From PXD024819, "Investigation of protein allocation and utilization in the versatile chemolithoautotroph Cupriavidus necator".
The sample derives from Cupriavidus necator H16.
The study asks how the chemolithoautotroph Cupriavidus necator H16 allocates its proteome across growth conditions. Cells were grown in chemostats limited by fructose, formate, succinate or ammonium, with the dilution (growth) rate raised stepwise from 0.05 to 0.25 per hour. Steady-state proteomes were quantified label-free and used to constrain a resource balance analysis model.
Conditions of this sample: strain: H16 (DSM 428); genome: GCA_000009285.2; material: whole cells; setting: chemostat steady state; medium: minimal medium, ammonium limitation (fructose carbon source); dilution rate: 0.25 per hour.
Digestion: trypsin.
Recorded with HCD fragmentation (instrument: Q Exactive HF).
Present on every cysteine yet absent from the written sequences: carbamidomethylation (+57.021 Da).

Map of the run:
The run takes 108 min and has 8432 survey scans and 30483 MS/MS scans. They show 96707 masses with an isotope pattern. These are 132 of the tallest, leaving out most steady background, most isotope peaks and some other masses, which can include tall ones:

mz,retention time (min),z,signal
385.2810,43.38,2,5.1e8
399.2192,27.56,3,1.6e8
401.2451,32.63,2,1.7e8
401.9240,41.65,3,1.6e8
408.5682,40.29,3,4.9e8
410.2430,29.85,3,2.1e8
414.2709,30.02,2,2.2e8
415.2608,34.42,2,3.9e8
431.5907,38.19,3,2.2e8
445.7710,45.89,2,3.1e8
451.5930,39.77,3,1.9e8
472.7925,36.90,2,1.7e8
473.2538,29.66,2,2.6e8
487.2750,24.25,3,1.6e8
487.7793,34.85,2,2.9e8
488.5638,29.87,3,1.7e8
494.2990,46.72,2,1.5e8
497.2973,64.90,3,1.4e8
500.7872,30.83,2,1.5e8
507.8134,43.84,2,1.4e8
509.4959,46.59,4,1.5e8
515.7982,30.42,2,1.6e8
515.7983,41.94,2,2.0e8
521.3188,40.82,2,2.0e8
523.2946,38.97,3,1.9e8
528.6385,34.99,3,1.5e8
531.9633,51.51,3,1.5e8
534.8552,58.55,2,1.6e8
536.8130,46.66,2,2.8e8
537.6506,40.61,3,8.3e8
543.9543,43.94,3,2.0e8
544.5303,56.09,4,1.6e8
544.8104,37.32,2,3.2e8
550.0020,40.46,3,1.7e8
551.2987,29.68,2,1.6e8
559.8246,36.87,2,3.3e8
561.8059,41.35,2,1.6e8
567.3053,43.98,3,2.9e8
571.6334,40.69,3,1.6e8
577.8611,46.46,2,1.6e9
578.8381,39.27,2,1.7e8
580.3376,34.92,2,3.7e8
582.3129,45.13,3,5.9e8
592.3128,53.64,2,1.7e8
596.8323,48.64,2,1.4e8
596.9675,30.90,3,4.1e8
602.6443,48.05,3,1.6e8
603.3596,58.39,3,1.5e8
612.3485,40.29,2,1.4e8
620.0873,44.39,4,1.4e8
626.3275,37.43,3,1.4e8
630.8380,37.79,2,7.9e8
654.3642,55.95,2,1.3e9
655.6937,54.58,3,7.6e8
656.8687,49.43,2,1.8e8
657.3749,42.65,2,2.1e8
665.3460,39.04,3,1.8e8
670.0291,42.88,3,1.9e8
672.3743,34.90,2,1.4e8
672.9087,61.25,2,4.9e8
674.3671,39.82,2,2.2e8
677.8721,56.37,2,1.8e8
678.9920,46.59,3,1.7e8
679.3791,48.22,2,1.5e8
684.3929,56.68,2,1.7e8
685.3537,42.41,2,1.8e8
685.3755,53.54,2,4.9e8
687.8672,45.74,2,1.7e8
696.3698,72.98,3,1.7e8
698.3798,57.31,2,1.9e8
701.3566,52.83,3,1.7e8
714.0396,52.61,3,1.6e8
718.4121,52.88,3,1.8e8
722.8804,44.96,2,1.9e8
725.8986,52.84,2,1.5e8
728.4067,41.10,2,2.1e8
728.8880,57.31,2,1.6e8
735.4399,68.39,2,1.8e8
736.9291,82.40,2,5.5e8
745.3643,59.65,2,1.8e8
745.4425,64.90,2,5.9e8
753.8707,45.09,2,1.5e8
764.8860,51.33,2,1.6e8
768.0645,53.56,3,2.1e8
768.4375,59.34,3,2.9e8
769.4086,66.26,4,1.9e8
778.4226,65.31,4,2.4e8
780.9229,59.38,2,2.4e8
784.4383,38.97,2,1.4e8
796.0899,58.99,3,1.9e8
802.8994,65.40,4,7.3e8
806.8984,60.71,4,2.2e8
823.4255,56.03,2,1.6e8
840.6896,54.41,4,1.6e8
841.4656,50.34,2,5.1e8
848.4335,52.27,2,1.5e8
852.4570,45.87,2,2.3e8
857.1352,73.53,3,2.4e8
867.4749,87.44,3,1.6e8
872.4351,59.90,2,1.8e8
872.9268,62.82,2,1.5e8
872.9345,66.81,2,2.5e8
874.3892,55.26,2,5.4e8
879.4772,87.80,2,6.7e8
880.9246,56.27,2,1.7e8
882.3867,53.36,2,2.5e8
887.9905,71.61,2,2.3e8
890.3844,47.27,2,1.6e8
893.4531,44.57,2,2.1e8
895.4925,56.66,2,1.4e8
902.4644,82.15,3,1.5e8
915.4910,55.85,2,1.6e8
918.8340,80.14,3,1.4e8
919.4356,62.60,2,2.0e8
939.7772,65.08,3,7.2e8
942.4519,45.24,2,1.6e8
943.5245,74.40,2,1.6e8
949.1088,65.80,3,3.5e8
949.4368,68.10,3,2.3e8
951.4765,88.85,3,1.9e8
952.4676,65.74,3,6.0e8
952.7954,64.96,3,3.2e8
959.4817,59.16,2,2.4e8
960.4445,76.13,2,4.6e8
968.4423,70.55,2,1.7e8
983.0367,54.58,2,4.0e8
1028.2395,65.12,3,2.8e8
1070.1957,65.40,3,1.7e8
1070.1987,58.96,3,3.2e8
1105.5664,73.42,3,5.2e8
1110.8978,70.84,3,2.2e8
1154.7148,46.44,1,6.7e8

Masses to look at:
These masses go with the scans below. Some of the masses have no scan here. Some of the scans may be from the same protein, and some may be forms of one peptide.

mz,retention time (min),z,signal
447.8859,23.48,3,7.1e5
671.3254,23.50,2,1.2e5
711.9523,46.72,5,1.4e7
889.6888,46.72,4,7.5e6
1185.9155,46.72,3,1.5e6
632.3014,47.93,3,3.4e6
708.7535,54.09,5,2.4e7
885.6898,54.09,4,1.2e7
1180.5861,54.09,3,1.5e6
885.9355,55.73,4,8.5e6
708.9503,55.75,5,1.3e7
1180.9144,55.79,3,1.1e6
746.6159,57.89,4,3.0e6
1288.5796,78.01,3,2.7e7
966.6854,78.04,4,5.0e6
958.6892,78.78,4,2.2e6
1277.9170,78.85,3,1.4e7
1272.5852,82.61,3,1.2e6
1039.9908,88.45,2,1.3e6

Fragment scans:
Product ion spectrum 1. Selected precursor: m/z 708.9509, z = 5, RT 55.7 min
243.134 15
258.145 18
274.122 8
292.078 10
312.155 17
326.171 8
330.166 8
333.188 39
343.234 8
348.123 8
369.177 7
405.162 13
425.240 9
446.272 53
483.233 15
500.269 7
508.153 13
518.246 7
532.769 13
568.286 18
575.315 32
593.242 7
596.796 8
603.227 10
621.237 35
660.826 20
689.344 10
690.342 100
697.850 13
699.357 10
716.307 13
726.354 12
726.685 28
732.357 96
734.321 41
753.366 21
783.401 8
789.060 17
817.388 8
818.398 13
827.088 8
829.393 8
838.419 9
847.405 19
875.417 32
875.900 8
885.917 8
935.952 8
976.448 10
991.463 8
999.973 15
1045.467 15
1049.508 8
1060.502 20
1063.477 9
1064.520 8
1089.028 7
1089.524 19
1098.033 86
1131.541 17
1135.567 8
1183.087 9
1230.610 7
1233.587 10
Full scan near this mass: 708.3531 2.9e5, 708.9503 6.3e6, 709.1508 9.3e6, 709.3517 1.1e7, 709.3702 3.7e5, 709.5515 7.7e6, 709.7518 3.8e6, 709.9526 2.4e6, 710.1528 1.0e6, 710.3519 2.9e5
Best match: SEMCLILESLGIPVEVHHHEVAGQGQN[Deamidated]EIGTR (99%)
Protein: Glutamine synthetase (glnA1, Q0K990)
Peak labels:
mz,ion
690.342,y6
732.357,y20³⁺
1098.033,y20²⁺
446.272,y4
734.321,b6
333.188,y3
621.237,b5
575.315,y5
875.417,y8
1060.502,y10
847.405,b7
1089.524,y20-NH3²⁺
258.145,SLG internal
312.155,LES-H2O internal
789.060,y22³⁺
1131.541,y11
243.134,LE internal
999.973,y18²⁺
1045.467,b9-H2O
508.153,b4
716.307,b6-H2O
405.162,MCL internal
818.398,y7
976.448,b8
603.227,b5-H2O
292.078,MC internal
699.357,PVEVHH internal
1233.587,b11
1063.477,b9
1183.087,y22²⁺
425.240,PVEV internal
330.166,LES internal
274.122,CL internal
817.388,y15²⁺
991.463,y18-NH3²⁺
326.171,PVE internal
1049.508,y19²⁺
348.123,b3
829.393,b7-H2O
885.917,y16²⁺
593.242,a5
1089.028,y20-H2O²⁺
1230.610,y12
518.246,MCLI internal

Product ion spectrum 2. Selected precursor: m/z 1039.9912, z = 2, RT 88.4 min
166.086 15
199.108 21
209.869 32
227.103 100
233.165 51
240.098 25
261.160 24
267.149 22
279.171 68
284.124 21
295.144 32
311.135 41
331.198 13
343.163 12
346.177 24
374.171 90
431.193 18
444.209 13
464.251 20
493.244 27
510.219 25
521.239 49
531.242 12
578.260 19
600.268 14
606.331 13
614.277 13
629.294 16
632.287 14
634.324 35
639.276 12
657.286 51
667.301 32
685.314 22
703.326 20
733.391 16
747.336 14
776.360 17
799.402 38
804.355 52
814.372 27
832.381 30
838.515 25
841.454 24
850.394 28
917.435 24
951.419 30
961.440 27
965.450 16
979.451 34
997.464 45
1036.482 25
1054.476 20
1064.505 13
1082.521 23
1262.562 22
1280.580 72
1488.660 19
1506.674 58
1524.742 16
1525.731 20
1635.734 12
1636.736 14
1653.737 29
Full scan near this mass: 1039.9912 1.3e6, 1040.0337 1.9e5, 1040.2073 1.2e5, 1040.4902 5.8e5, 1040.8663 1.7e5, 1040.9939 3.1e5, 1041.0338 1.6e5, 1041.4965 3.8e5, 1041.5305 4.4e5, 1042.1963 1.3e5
Best match: STGLGDTAFFGPEPEFFIF (99%)
Protein: Glutamine synthetase (glnA1, Q0K990)
Peak labels:
mz,ion
374.171,PEF internal
1280.580,b13
279.171,y2
1506.674,b15
521.239,PEFF internal
997.464,b10
799.402,y6
634.324,PEFFI internal
979.451,b10-H2O
832.381,b9-H2O
1653.737,b16
850.394,b9
1036.482,b11-H2O
261.160,y2-H2O
1082.521,y9
685.314,b8-H2O
1262.562,b13-H2O
284.124,GPE internal
1054.476,b11
703.326,b8
1488.660,b15-H2O
431.193,FGPE internal
166.086,y1
1636.736,b16-H2O iso1
632.287,b7
600.268,PEPEF internal
747.336,PEPEFF internal
1064.505,y9-H2O
614.277,b7-H2O
343.163,GLGD internal
1635.734,b16-H2O
531.242,b6

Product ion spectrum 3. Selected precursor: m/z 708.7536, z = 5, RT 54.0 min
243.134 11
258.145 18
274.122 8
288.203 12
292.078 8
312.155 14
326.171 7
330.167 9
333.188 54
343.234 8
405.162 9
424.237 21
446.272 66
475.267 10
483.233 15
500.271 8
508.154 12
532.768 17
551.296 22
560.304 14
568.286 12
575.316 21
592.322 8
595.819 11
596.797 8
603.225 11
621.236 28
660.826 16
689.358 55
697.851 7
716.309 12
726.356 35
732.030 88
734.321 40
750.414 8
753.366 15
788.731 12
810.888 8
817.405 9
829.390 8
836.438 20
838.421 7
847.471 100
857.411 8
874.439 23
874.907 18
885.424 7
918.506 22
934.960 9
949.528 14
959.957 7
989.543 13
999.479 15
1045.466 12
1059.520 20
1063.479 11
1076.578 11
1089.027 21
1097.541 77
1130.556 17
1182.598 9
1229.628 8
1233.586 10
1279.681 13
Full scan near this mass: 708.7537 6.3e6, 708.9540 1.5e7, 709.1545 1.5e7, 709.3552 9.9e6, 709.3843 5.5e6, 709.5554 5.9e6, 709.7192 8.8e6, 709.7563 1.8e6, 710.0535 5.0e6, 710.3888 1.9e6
Against scan 1, this peptide measures about 0.99 Da lighter. Shared peaks include scan 1's b4, b5, b6, b9, b11, y3, y4 and y5. Shifted by that mass: that scan's y6 to 689.358, y8 to 874.439, y10 to 1059.520, y11 to 1130.556, y12 to 1229.628.
Best match: SEMCLILESLGIPVEVHHHEVAGQGQNEIGTR (99%)
Protein: Glutamine synthetase (glnA1, Q0K990)
Peak labels:
mz,ion
732.030,y20³⁺
1097.541,y20²⁺
446.272,y4
689.358,y6
333.188,y3
734.321,b6
621.236,b5
874.439,y8
575.316,y5
1089.027,y20-NH3²⁺
1059.520,y10
258.145,SLG internal
1130.556,y11
999.479,y18²⁺
312.155,LES-H2O internal
508.154,b4
1045.466,b9-H2O
788.731,y22³⁺
716.309,b6-H2O
243.134,LE internal
603.225,b5-H2O
1063.479,b9
1233.586,b11
1182.598,y22²⁺
330.167,LES internal
405.162,MCL internal
934.960,y17²⁺
1229.628,y12
829.390,b7-H2O
292.078,MC internal
857.411,y8-NH3
274.122,CL internal
885.424,y16²⁺
326.171,PVE internal
Likely co-fragmented peptide: VAAAAHAPFITSAAPSLFDLR (3+, m/z 709.38): y2 288.203, b7 592.322, y6 750.414, b9 836.438, y7 847.471, y8 918.506, b10 949.528, y9 989.543, y10 1076.578, b14 1279.681

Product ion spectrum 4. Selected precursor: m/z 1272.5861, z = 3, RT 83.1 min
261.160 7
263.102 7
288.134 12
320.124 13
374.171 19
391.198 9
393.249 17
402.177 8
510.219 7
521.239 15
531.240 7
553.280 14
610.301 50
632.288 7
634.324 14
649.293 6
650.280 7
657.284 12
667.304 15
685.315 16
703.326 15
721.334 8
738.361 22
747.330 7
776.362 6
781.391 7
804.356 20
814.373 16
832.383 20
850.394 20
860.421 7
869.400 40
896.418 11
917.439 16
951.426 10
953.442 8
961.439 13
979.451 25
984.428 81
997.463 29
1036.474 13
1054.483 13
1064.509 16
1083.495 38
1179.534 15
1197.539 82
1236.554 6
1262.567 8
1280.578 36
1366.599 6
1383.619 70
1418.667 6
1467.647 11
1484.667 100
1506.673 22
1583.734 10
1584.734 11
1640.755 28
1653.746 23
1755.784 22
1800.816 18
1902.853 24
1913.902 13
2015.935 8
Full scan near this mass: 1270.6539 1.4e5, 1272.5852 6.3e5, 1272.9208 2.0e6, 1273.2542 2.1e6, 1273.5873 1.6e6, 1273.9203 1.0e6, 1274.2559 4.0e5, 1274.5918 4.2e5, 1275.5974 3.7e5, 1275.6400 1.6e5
Against scan 2, the neutral mass is about 1736.77 Da heavier. Recurring here: that scan's b7, b8, b9, b10, b11, b13, b15 and b16. Moved by the same mass: scan 2's y1 to 1902.853 (y16 here), y2 to 2015.935 (y17 here).
Best match: STGLGDTAFFGPEPEFFIFDGVTWNVDMQGCFVK (99%)
Protein: Glutamine synthetase (glnA1, Q0K990)
Peak labels:
mz,ion
1484.667,y12
1197.539,y10
984.428,y8
1383.619,y11
610.301,y5
869.400,y7
1083.495,y9
1280.578,b13
997.463,b10
1640.755,y14
979.451,b10-H2O
1902.853,y16
1653.746,b16
1506.673,b15
738.361,y6
1755.784,y15
850.394,b9
832.383,b9-H2O
374.171,PEF internal
1800.816,b17
393.249,y3
685.315,b8-H2O
703.326,b8
1179.534,y10-H2O
521.239,PEFF internal
553.280,y4
634.324,PEFFI internal
1036.474,b11-H2O
1054.483,b11
320.124,FDG internal
1913.902,b18
288.134,TW internal
1584.734,y13 iso1
1467.647,y12-NH3
1583.734,y13
2015.935,y17
1262.567,b13-H2O
402.177,TWN internal
721.334,y6-NH3
261.160,FI internal
747.330,PEPEFF internal
531.240,b6
781.391,PEFFIF internal
263.102,FD internal
632.288,b7
1366.599,y11-NH3

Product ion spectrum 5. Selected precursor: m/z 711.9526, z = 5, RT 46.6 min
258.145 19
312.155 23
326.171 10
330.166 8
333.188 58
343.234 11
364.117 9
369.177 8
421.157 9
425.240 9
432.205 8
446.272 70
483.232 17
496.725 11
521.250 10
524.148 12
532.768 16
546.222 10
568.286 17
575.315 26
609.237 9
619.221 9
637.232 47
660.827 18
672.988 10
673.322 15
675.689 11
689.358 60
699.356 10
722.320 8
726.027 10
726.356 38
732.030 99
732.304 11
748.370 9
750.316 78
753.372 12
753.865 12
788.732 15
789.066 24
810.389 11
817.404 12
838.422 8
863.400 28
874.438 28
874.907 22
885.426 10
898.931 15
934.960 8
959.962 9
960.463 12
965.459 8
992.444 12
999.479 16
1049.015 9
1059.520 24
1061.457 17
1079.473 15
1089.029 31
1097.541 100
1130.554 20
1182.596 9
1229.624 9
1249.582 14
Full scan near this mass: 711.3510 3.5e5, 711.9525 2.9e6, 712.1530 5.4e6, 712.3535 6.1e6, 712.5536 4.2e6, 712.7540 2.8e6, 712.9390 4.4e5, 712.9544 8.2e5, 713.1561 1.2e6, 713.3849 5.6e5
Against scan 3, the neutral mass is about 15.99 Da heavier. Shared peaks include scan 3's y12, y16²⁺, y17²⁺, y18²⁺, y20²⁺, y20³⁺, y22²⁺ and y22³⁺. Shifted by that mass: scan 3's b4 to 524.148, b5 to 637.232, b6 to 750.316, b9 to 1079.473, b11 to 1249.582.
Best match: SEM[Oxidation]CLILESLGIPVEVHHHEVAGQGQNEIGTR (99%)
Protein: Glutamine synthetase (glnA1, Q0K990)
Peak labels:
mz,ion
1097.541,y20²⁺
732.030,y20³⁺
750.316,b6
446.272,y4
689.358,y6
333.188,y3
637.232,b5
1089.029,y20-NH3²⁺
863.400,b7
874.438,y8
575.315,y5
1059.520,y10
789.066,y22³⁺ iso1
312.155,LES-H2O internal
1130.554,y11
258.145,SLG internal
1061.457,b9-H2O
999.479,y18²⁺
788.732,y22³⁺
1079.473,b9
1249.582,b11
524.148,b4
992.444,b8
732.304,b6-H2O
885.426,y16²⁺
326.171,PVE internal
699.356,PVEVHH internal
425.240,PVEV internal
1229.624,y12
619.221,b5-H2O
1049.015,y19²⁺
364.117,b3
609.237,a5
748.370,y14²⁺
421.157,M[Oxidation]CL internal
1182.596,y22²⁺
934.960,y17²⁺
330.166,LES internal
722.320,a6

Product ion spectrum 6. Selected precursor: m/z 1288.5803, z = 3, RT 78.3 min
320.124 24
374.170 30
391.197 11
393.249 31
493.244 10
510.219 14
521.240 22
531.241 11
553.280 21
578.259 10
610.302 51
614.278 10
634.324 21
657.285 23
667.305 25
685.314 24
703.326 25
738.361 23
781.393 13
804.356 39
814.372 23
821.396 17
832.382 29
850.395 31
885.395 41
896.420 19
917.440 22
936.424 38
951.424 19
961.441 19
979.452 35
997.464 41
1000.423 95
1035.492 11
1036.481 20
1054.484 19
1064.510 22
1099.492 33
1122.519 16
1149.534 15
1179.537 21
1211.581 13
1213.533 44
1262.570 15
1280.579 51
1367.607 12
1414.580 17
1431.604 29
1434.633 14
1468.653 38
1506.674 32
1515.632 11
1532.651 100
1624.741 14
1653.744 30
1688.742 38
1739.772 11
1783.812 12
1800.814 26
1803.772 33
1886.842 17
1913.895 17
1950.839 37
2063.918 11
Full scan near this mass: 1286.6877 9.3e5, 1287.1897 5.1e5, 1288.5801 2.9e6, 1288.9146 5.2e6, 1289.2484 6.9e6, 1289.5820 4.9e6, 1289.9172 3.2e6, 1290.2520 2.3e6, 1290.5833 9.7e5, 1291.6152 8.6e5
Compared with scan 4, this peptide measures about 47.98 Da heavier. The peaks in common include that scan's b15, b16, b17, b18, y3, y4, y5 and y6. Moved by the same mass: that scan's y11 to 1431.604, y12 to 1532.651, y14 to 1688.742, y15 to 1803.772, y16 to 1950.839.
Best match: STGLGDTAFFGPEPEFFIFDGVTW[Dioxidation]NVDM[Oxidation]QGCFVK (90%)
Protein: Glutamine synthetase (glnA1, Q0K990)
Peak labels:
mz,ion
1532.651,y12
1000.423,y8
1280.579,b13
610.302,y5
1213.533,y10
997.464,b10
885.395,y7
936.424,y8-CH4SO
1468.653,y12-CH4SO
1688.742,y14
1950.839,y16
979.452,b10-H2O
1099.492,y9
1803.772,y15
1506.674,b15
850.395,b9
393.249,y3
1653.744,b16
374.170,PEF internal
832.382,b9-H2O
1431.604,y11
1800.814,b17
703.326,b8
320.124,TW[Dioxidation] internal
685.314,b8-H2O
738.361,y6
521.240,PEFF internal
634.324,PEFFI internal
1179.537,y19²⁺
553.280,y4
1036.481,b11-H2O
1054.484,b11
1414.580,y11-NH3
1913.895,b18
821.396,y7-CH4SO
1886.842,y16-CH4SO
1262.570,b13-H2O
1149.534,y10-CH4SO
1624.741,y14-CH4SO
781.393,PEFFIF internal
1367.607,y11-CH4SO
1515.632,y12-NH3
1035.492,y9-CH4SO
1739.772,y15-CH4SO
2063.918,y17
531.241,b6
614.278,b7-H2O

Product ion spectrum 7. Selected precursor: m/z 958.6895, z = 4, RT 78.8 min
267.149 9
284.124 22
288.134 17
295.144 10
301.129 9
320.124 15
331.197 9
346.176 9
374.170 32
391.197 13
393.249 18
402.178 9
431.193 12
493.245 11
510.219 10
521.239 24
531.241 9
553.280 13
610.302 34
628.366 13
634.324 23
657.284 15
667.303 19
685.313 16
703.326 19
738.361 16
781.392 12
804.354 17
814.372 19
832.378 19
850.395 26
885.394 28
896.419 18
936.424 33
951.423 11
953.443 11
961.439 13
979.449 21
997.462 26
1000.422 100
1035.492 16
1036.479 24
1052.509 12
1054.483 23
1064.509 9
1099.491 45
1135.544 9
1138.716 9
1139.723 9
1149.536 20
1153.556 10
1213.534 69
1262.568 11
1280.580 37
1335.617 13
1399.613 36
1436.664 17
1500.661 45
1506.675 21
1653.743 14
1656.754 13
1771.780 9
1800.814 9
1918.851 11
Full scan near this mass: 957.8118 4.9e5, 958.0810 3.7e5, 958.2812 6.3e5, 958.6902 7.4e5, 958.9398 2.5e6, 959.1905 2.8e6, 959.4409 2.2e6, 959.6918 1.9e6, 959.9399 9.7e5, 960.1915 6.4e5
Relative to scan 4, this peptide measures about 15.99 Da heavier. Shared peaks include scan 4's b13, b15, b16, b17, y3, y4, y5 and y6. Shifted by that mass: that scan's y7 to 885.394, y8 to 1000.422, y9 to 1099.491, y10 to 1213.534, y11 to 1399.613.
Best match: STGLGDTAFFGPEPEFFIFDGVTWNVDM[Oxidation]QGCFVK (99%)
Protein: Glutamine synthetase (glnA1, Q0K990)
Peak labels:
mz,ion
1000.422,y8
1213.534,y10
1500.661,y12
1099.491,y9
1280.580,b13
1399.613,y11
610.302,y5
936.424,y8-CH4SO
374.170,PEF internal
885.394,y7
850.395,b9
997.462,b10
521.239,PEFF internal
1036.479,b11-H2O
634.324,PEFFI internal
1054.483,b11
284.124,GPE internal
1506.675,b15
979.449,b10-H2O
1149.536,y10-CH4SO
703.326,b8
832.378,b9-H2O
393.249,y3
1436.664,y12-CH4SO
288.134,TW internal
738.361,y6
685.313,b8-H2O
1035.492,y9-CH4SO
320.124,FDG internal
1653.743,b16
1656.754,y14
1335.617,y11-CH4SO
553.280,y4
781.392,PEFFIF internal
431.193,FGPE internal
1918.851,y16
1262.568,b13-H2O
295.144,FF internal
1771.780,y15
301.129,WN internal
402.178,TWN internal
267.149,FF-CO internal
531.241,b6
1800.814,b17

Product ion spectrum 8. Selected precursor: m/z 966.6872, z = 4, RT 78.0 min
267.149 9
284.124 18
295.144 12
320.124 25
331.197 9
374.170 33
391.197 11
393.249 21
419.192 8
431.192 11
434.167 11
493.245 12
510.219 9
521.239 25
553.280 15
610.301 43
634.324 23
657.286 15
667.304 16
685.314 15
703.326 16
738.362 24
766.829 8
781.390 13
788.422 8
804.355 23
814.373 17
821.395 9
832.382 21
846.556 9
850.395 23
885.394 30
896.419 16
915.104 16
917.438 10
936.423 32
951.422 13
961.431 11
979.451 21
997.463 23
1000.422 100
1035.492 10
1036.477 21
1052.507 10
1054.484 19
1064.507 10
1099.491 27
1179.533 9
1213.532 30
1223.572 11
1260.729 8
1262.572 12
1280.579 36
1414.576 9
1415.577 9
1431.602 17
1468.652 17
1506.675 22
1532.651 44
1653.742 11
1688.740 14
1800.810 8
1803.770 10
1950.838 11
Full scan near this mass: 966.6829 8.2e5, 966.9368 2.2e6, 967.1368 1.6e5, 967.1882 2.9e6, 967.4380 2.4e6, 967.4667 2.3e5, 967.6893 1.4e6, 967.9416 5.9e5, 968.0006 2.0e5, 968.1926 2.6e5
The same neutral mass as scan 6, in a different charge state and at about the same time. Recurring here: that scan's y9, y10, y11, y12, y14, y15, y16 and y19²⁺.
Best match: STGLGDTAFFGPEPEFFIFDGVTW[Dioxidation]NVDM[Oxidation]QGCFVK (90%)
Protein: Glutamine synthetase (glnA1, Q0K990)
Peak labels:
mz,ion
1000.422,y8
1532.651,y12
610.301,y5
1280.579,b13
374.170,PEF internal
936.423,y8-CH4SO
885.394,y7
1213.532,y10
1099.491,y9
320.124,TW[Dioxidation] internal
521.239,PEFF internal
738.362,y6
997.463,b10
634.324,PEFFI internal
850.395,b9
1506.675,b15
1036.477,b11-H2O
832.382,b9-H2O
979.451,b10-H2O
393.249,y3
1054.484,b11
284.124,GPE internal
1468.652,y12-CH4SO
1431.602,y11
703.326,b8
685.314,b8-H2O
553.280,y4
1688.740,y14
781.390,PEFFIF internal
295.144,FF internal
1262.572,b13-H2O
1653.742,b16
431.192,FGPE internal
434.167,TW[Dioxidation]N internal
1950.838,y16
1803.770,y15
1035.492,y9-CH4SO
1179.533,y19²⁺
1415.577,y11-NH3 iso1
267.149,FF-CO internal
1414.576,y11-NH3
821.395,y7-CH4SO
419.192,VTW[Dioxidation] internal
1800.810,b17
766.829,y12²⁺

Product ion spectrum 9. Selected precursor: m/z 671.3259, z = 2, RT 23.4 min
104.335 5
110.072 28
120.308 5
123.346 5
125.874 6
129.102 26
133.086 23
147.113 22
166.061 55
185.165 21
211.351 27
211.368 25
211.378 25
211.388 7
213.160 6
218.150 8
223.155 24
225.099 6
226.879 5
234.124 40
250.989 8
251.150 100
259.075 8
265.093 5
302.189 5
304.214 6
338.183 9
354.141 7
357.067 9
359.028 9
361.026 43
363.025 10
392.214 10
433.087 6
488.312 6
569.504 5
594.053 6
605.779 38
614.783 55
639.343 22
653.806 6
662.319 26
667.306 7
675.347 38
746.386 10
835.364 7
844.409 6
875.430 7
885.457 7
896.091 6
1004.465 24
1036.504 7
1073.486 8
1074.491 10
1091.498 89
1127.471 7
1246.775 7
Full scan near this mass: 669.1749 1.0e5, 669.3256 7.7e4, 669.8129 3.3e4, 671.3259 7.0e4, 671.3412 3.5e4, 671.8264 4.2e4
Best match: IHSEEAPWSSAK (99%)
Protein: Glutamine synthetase (glnA1, Q0K990)
Peak labels:
mz,ion
251.150,b2
1091.498,y10
614.783,y11²⁺
605.779,y11-H2O²⁺
675.347,y6
110.072,Imm-H
129.102,y1-H2O
662.319,p-H2O²⁺
1004.465,y9
223.155,a2
147.113,y1
746.386,y7
392.214,y4
1074.491,y10-H2O iso1
338.183,b3
218.150,y2
1073.486,y10-H2O
667.306,b6
354.141,HSE internal
875.430,y8
225.099,HS internal

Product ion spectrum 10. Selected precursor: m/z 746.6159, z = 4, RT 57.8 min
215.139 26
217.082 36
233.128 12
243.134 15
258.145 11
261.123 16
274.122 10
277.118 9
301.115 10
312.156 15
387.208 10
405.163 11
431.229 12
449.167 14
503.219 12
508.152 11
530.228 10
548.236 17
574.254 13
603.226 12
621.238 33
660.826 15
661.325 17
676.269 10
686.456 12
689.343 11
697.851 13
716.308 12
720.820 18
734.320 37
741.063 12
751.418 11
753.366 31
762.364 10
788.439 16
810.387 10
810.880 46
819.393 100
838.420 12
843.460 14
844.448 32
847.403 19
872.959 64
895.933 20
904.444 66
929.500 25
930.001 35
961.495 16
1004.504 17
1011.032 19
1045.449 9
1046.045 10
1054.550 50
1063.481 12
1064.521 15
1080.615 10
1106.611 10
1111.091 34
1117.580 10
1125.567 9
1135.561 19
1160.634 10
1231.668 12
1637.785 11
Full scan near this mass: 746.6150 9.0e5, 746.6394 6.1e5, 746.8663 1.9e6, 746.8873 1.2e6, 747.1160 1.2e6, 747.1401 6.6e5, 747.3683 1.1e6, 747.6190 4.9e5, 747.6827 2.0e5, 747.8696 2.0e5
Relative to scan 3, this peptide measures about 556.30 Da lighter. Shared peaks include that scan's b4, b5, b6 and b9. Shifted by that mass, divided by the ion's charge: scan 3's y10 to 503.219 (y5 here), y11 to 574.254 (y6 here), y20²⁺ to 819.393 (y15²⁺ here), y22²⁺ to 904.444 (y17²⁺ here).
Best match: SEMCLILESLGIPVEVHHHEVAGQGQN (90%)
Protein: Glutamine synthetase (glnA1, Q0K990)
Peak labels:
mz,ion
819.393,y15²⁺
904.444,y17²⁺
810.880,y15-NH3²⁺
734.320,b6
217.082,b2
621.238,b5
215.139,LE-CO internal
895.933,y17-NH3²⁺
847.403,b7
1004.504,y19²⁺
243.134,LE internal
574.254,y6
603.226,b5-H2O
503.219,y5
1063.481,b9
716.308,b6-H2O
405.163,MCL internal
508.152,b4
258.145,SLG internal
1637.785,y15
810.387,y15-H2O²⁺
274.122,CL internal
301.115,y3-NH3
387.208,CLI internal
1125.567,y21²⁺

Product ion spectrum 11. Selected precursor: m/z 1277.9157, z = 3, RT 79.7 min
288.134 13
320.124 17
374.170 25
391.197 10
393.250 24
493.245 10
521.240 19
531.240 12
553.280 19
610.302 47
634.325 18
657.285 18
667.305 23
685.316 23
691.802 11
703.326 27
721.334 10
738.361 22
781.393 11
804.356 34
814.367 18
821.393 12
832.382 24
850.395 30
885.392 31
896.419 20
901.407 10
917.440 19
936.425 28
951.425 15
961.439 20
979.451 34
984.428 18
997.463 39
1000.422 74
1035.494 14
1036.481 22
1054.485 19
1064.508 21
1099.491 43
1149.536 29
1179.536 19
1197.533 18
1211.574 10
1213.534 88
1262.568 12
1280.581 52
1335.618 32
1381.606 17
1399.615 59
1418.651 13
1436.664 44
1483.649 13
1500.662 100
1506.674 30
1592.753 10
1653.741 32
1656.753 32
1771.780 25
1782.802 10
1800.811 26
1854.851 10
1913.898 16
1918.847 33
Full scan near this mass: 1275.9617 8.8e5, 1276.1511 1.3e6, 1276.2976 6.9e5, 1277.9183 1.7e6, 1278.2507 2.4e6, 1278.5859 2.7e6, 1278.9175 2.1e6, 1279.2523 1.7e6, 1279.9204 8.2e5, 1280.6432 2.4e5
Same neutral mass as scan 7, at another charge. Recurring here: scan 7's y8, y9, y10, y11, y12, y14, y15 and y16.
Best match: STGLGDTAFFGPEPEFFIFDGVTWNVDM[Oxidation]QGCFVK (99%)
Protein: Glutamine synthetase (glnA1, Q0K990)
Peak labels:
mz,ion
1500.662,y12
1213.534,y10
1000.422,y8
1399.615,y11
1280.581,b13
610.302,y5
1436.664,y12-CH4SO
1099.491,y9
997.463,b10
979.451,b10-H2O
1918.847,y16
1653.741,b16
1335.618,y11-CH4SO
1656.753,y14
885.392,y7
1506.674,b15
850.395,b9
1149.536,y10-CH4SO
936.425,y8-CH4SO
703.326,b8
1800.811,b17
374.170,PEF internal
1771.780,y15
832.382,b9-H2O
393.250,y3
685.316,b8-H2O
738.361,y6
1036.481,b11-H2O
521.240,PEFF internal
553.280,y4
1054.485,b11
634.325,PEFFI internal
1381.606,y11-H2O
320.124,FDG internal
1913.898,b18
1035.494,y9-CH4SO
288.134,TW internal
1262.568,b13-H2O
531.240,b6
821.393,y7-CH4SO
691.802,y11-NH3²⁺
781.393,PEFFIF internal
1592.753,y14-CH4SO
721.334,y6-NH3
1854.851,y16-CH4SO
1782.802,b17-H2O

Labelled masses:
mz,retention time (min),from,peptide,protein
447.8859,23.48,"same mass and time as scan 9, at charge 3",IHSEEAPWSSAK,glnA1
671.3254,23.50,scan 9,IHSEEAPWSSAK,glnA1
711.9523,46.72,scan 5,SEM[Oxidation]CLILESLGIPVEVHHHEVAGQGQNEIGTR,glnA1
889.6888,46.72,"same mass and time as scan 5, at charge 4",SEM[Oxidation]CLILESLGIPVEVHHHEVAGQGQNEIGTR,glnA1
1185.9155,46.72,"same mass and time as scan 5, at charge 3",SEM[Oxidation]CLILESLGIPVEVHHHEVAGQGQNEIGTR,glnA1
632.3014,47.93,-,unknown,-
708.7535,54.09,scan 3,SEMCLILESLGIPVEVHHHEVAGQGQNEIGTR,glnA1
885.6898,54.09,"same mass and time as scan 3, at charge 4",SEMCLILESLGIPVEVHHHEVAGQGQNEIGTR,glnA1
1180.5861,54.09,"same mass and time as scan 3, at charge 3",SEMCLILESLGIPVEVHHHEVAGQGQNEIGTR,glnA1
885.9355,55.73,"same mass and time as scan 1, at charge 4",SEMCLILESLGIPVEVHHHEVAGQGQN[Deamidated]EIGTR,glnA1
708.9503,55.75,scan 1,SEMCLILESLGIPVEVHHHEVAGQGQN[Deamidated]EIGTR,glnA1
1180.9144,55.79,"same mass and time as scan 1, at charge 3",SEMCLILESLGIPVEVHHHEVAGQGQN[Deamidated]EIGTR,glnA1
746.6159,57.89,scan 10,SEMCLILESLGIPVEVHHHEVAGQGQN,glnA1
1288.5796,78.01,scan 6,STGLGDTAFFGPEPEFFIFDGVTW[Dioxidation]NVDM[Oxidation]QGCFVK,glnA1
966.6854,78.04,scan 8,STGLGDTAFFGPEPEFFIFDGVTW[Dioxidation]NVDM[Oxidation]QGCFVK,glnA1
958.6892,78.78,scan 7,STGLGDTAFFGPEPEFFIFDGVTWNVDM[Oxidation]QGCFVK,glnA1
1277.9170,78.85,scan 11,STGLGDTAFFGPEPEFFIFDGVTWNVDM[Oxidation]QGCFVK,glnA1
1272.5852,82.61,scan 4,STGLGDTAFFGPEPEFFIFDGVTWNVDMQGCFVK,glnA1
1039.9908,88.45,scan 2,STGLGDTAFFGPEPEFFIF,glnA1

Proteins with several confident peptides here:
- Scans 1, 2, 3, 4, 5, 6, 7, 8, 9, 10 and 11: 5 peptides of Glutamine synthetase (glnA1, Q0K990). These scans cover residues 120-165 and 196-227 of its 471 residues.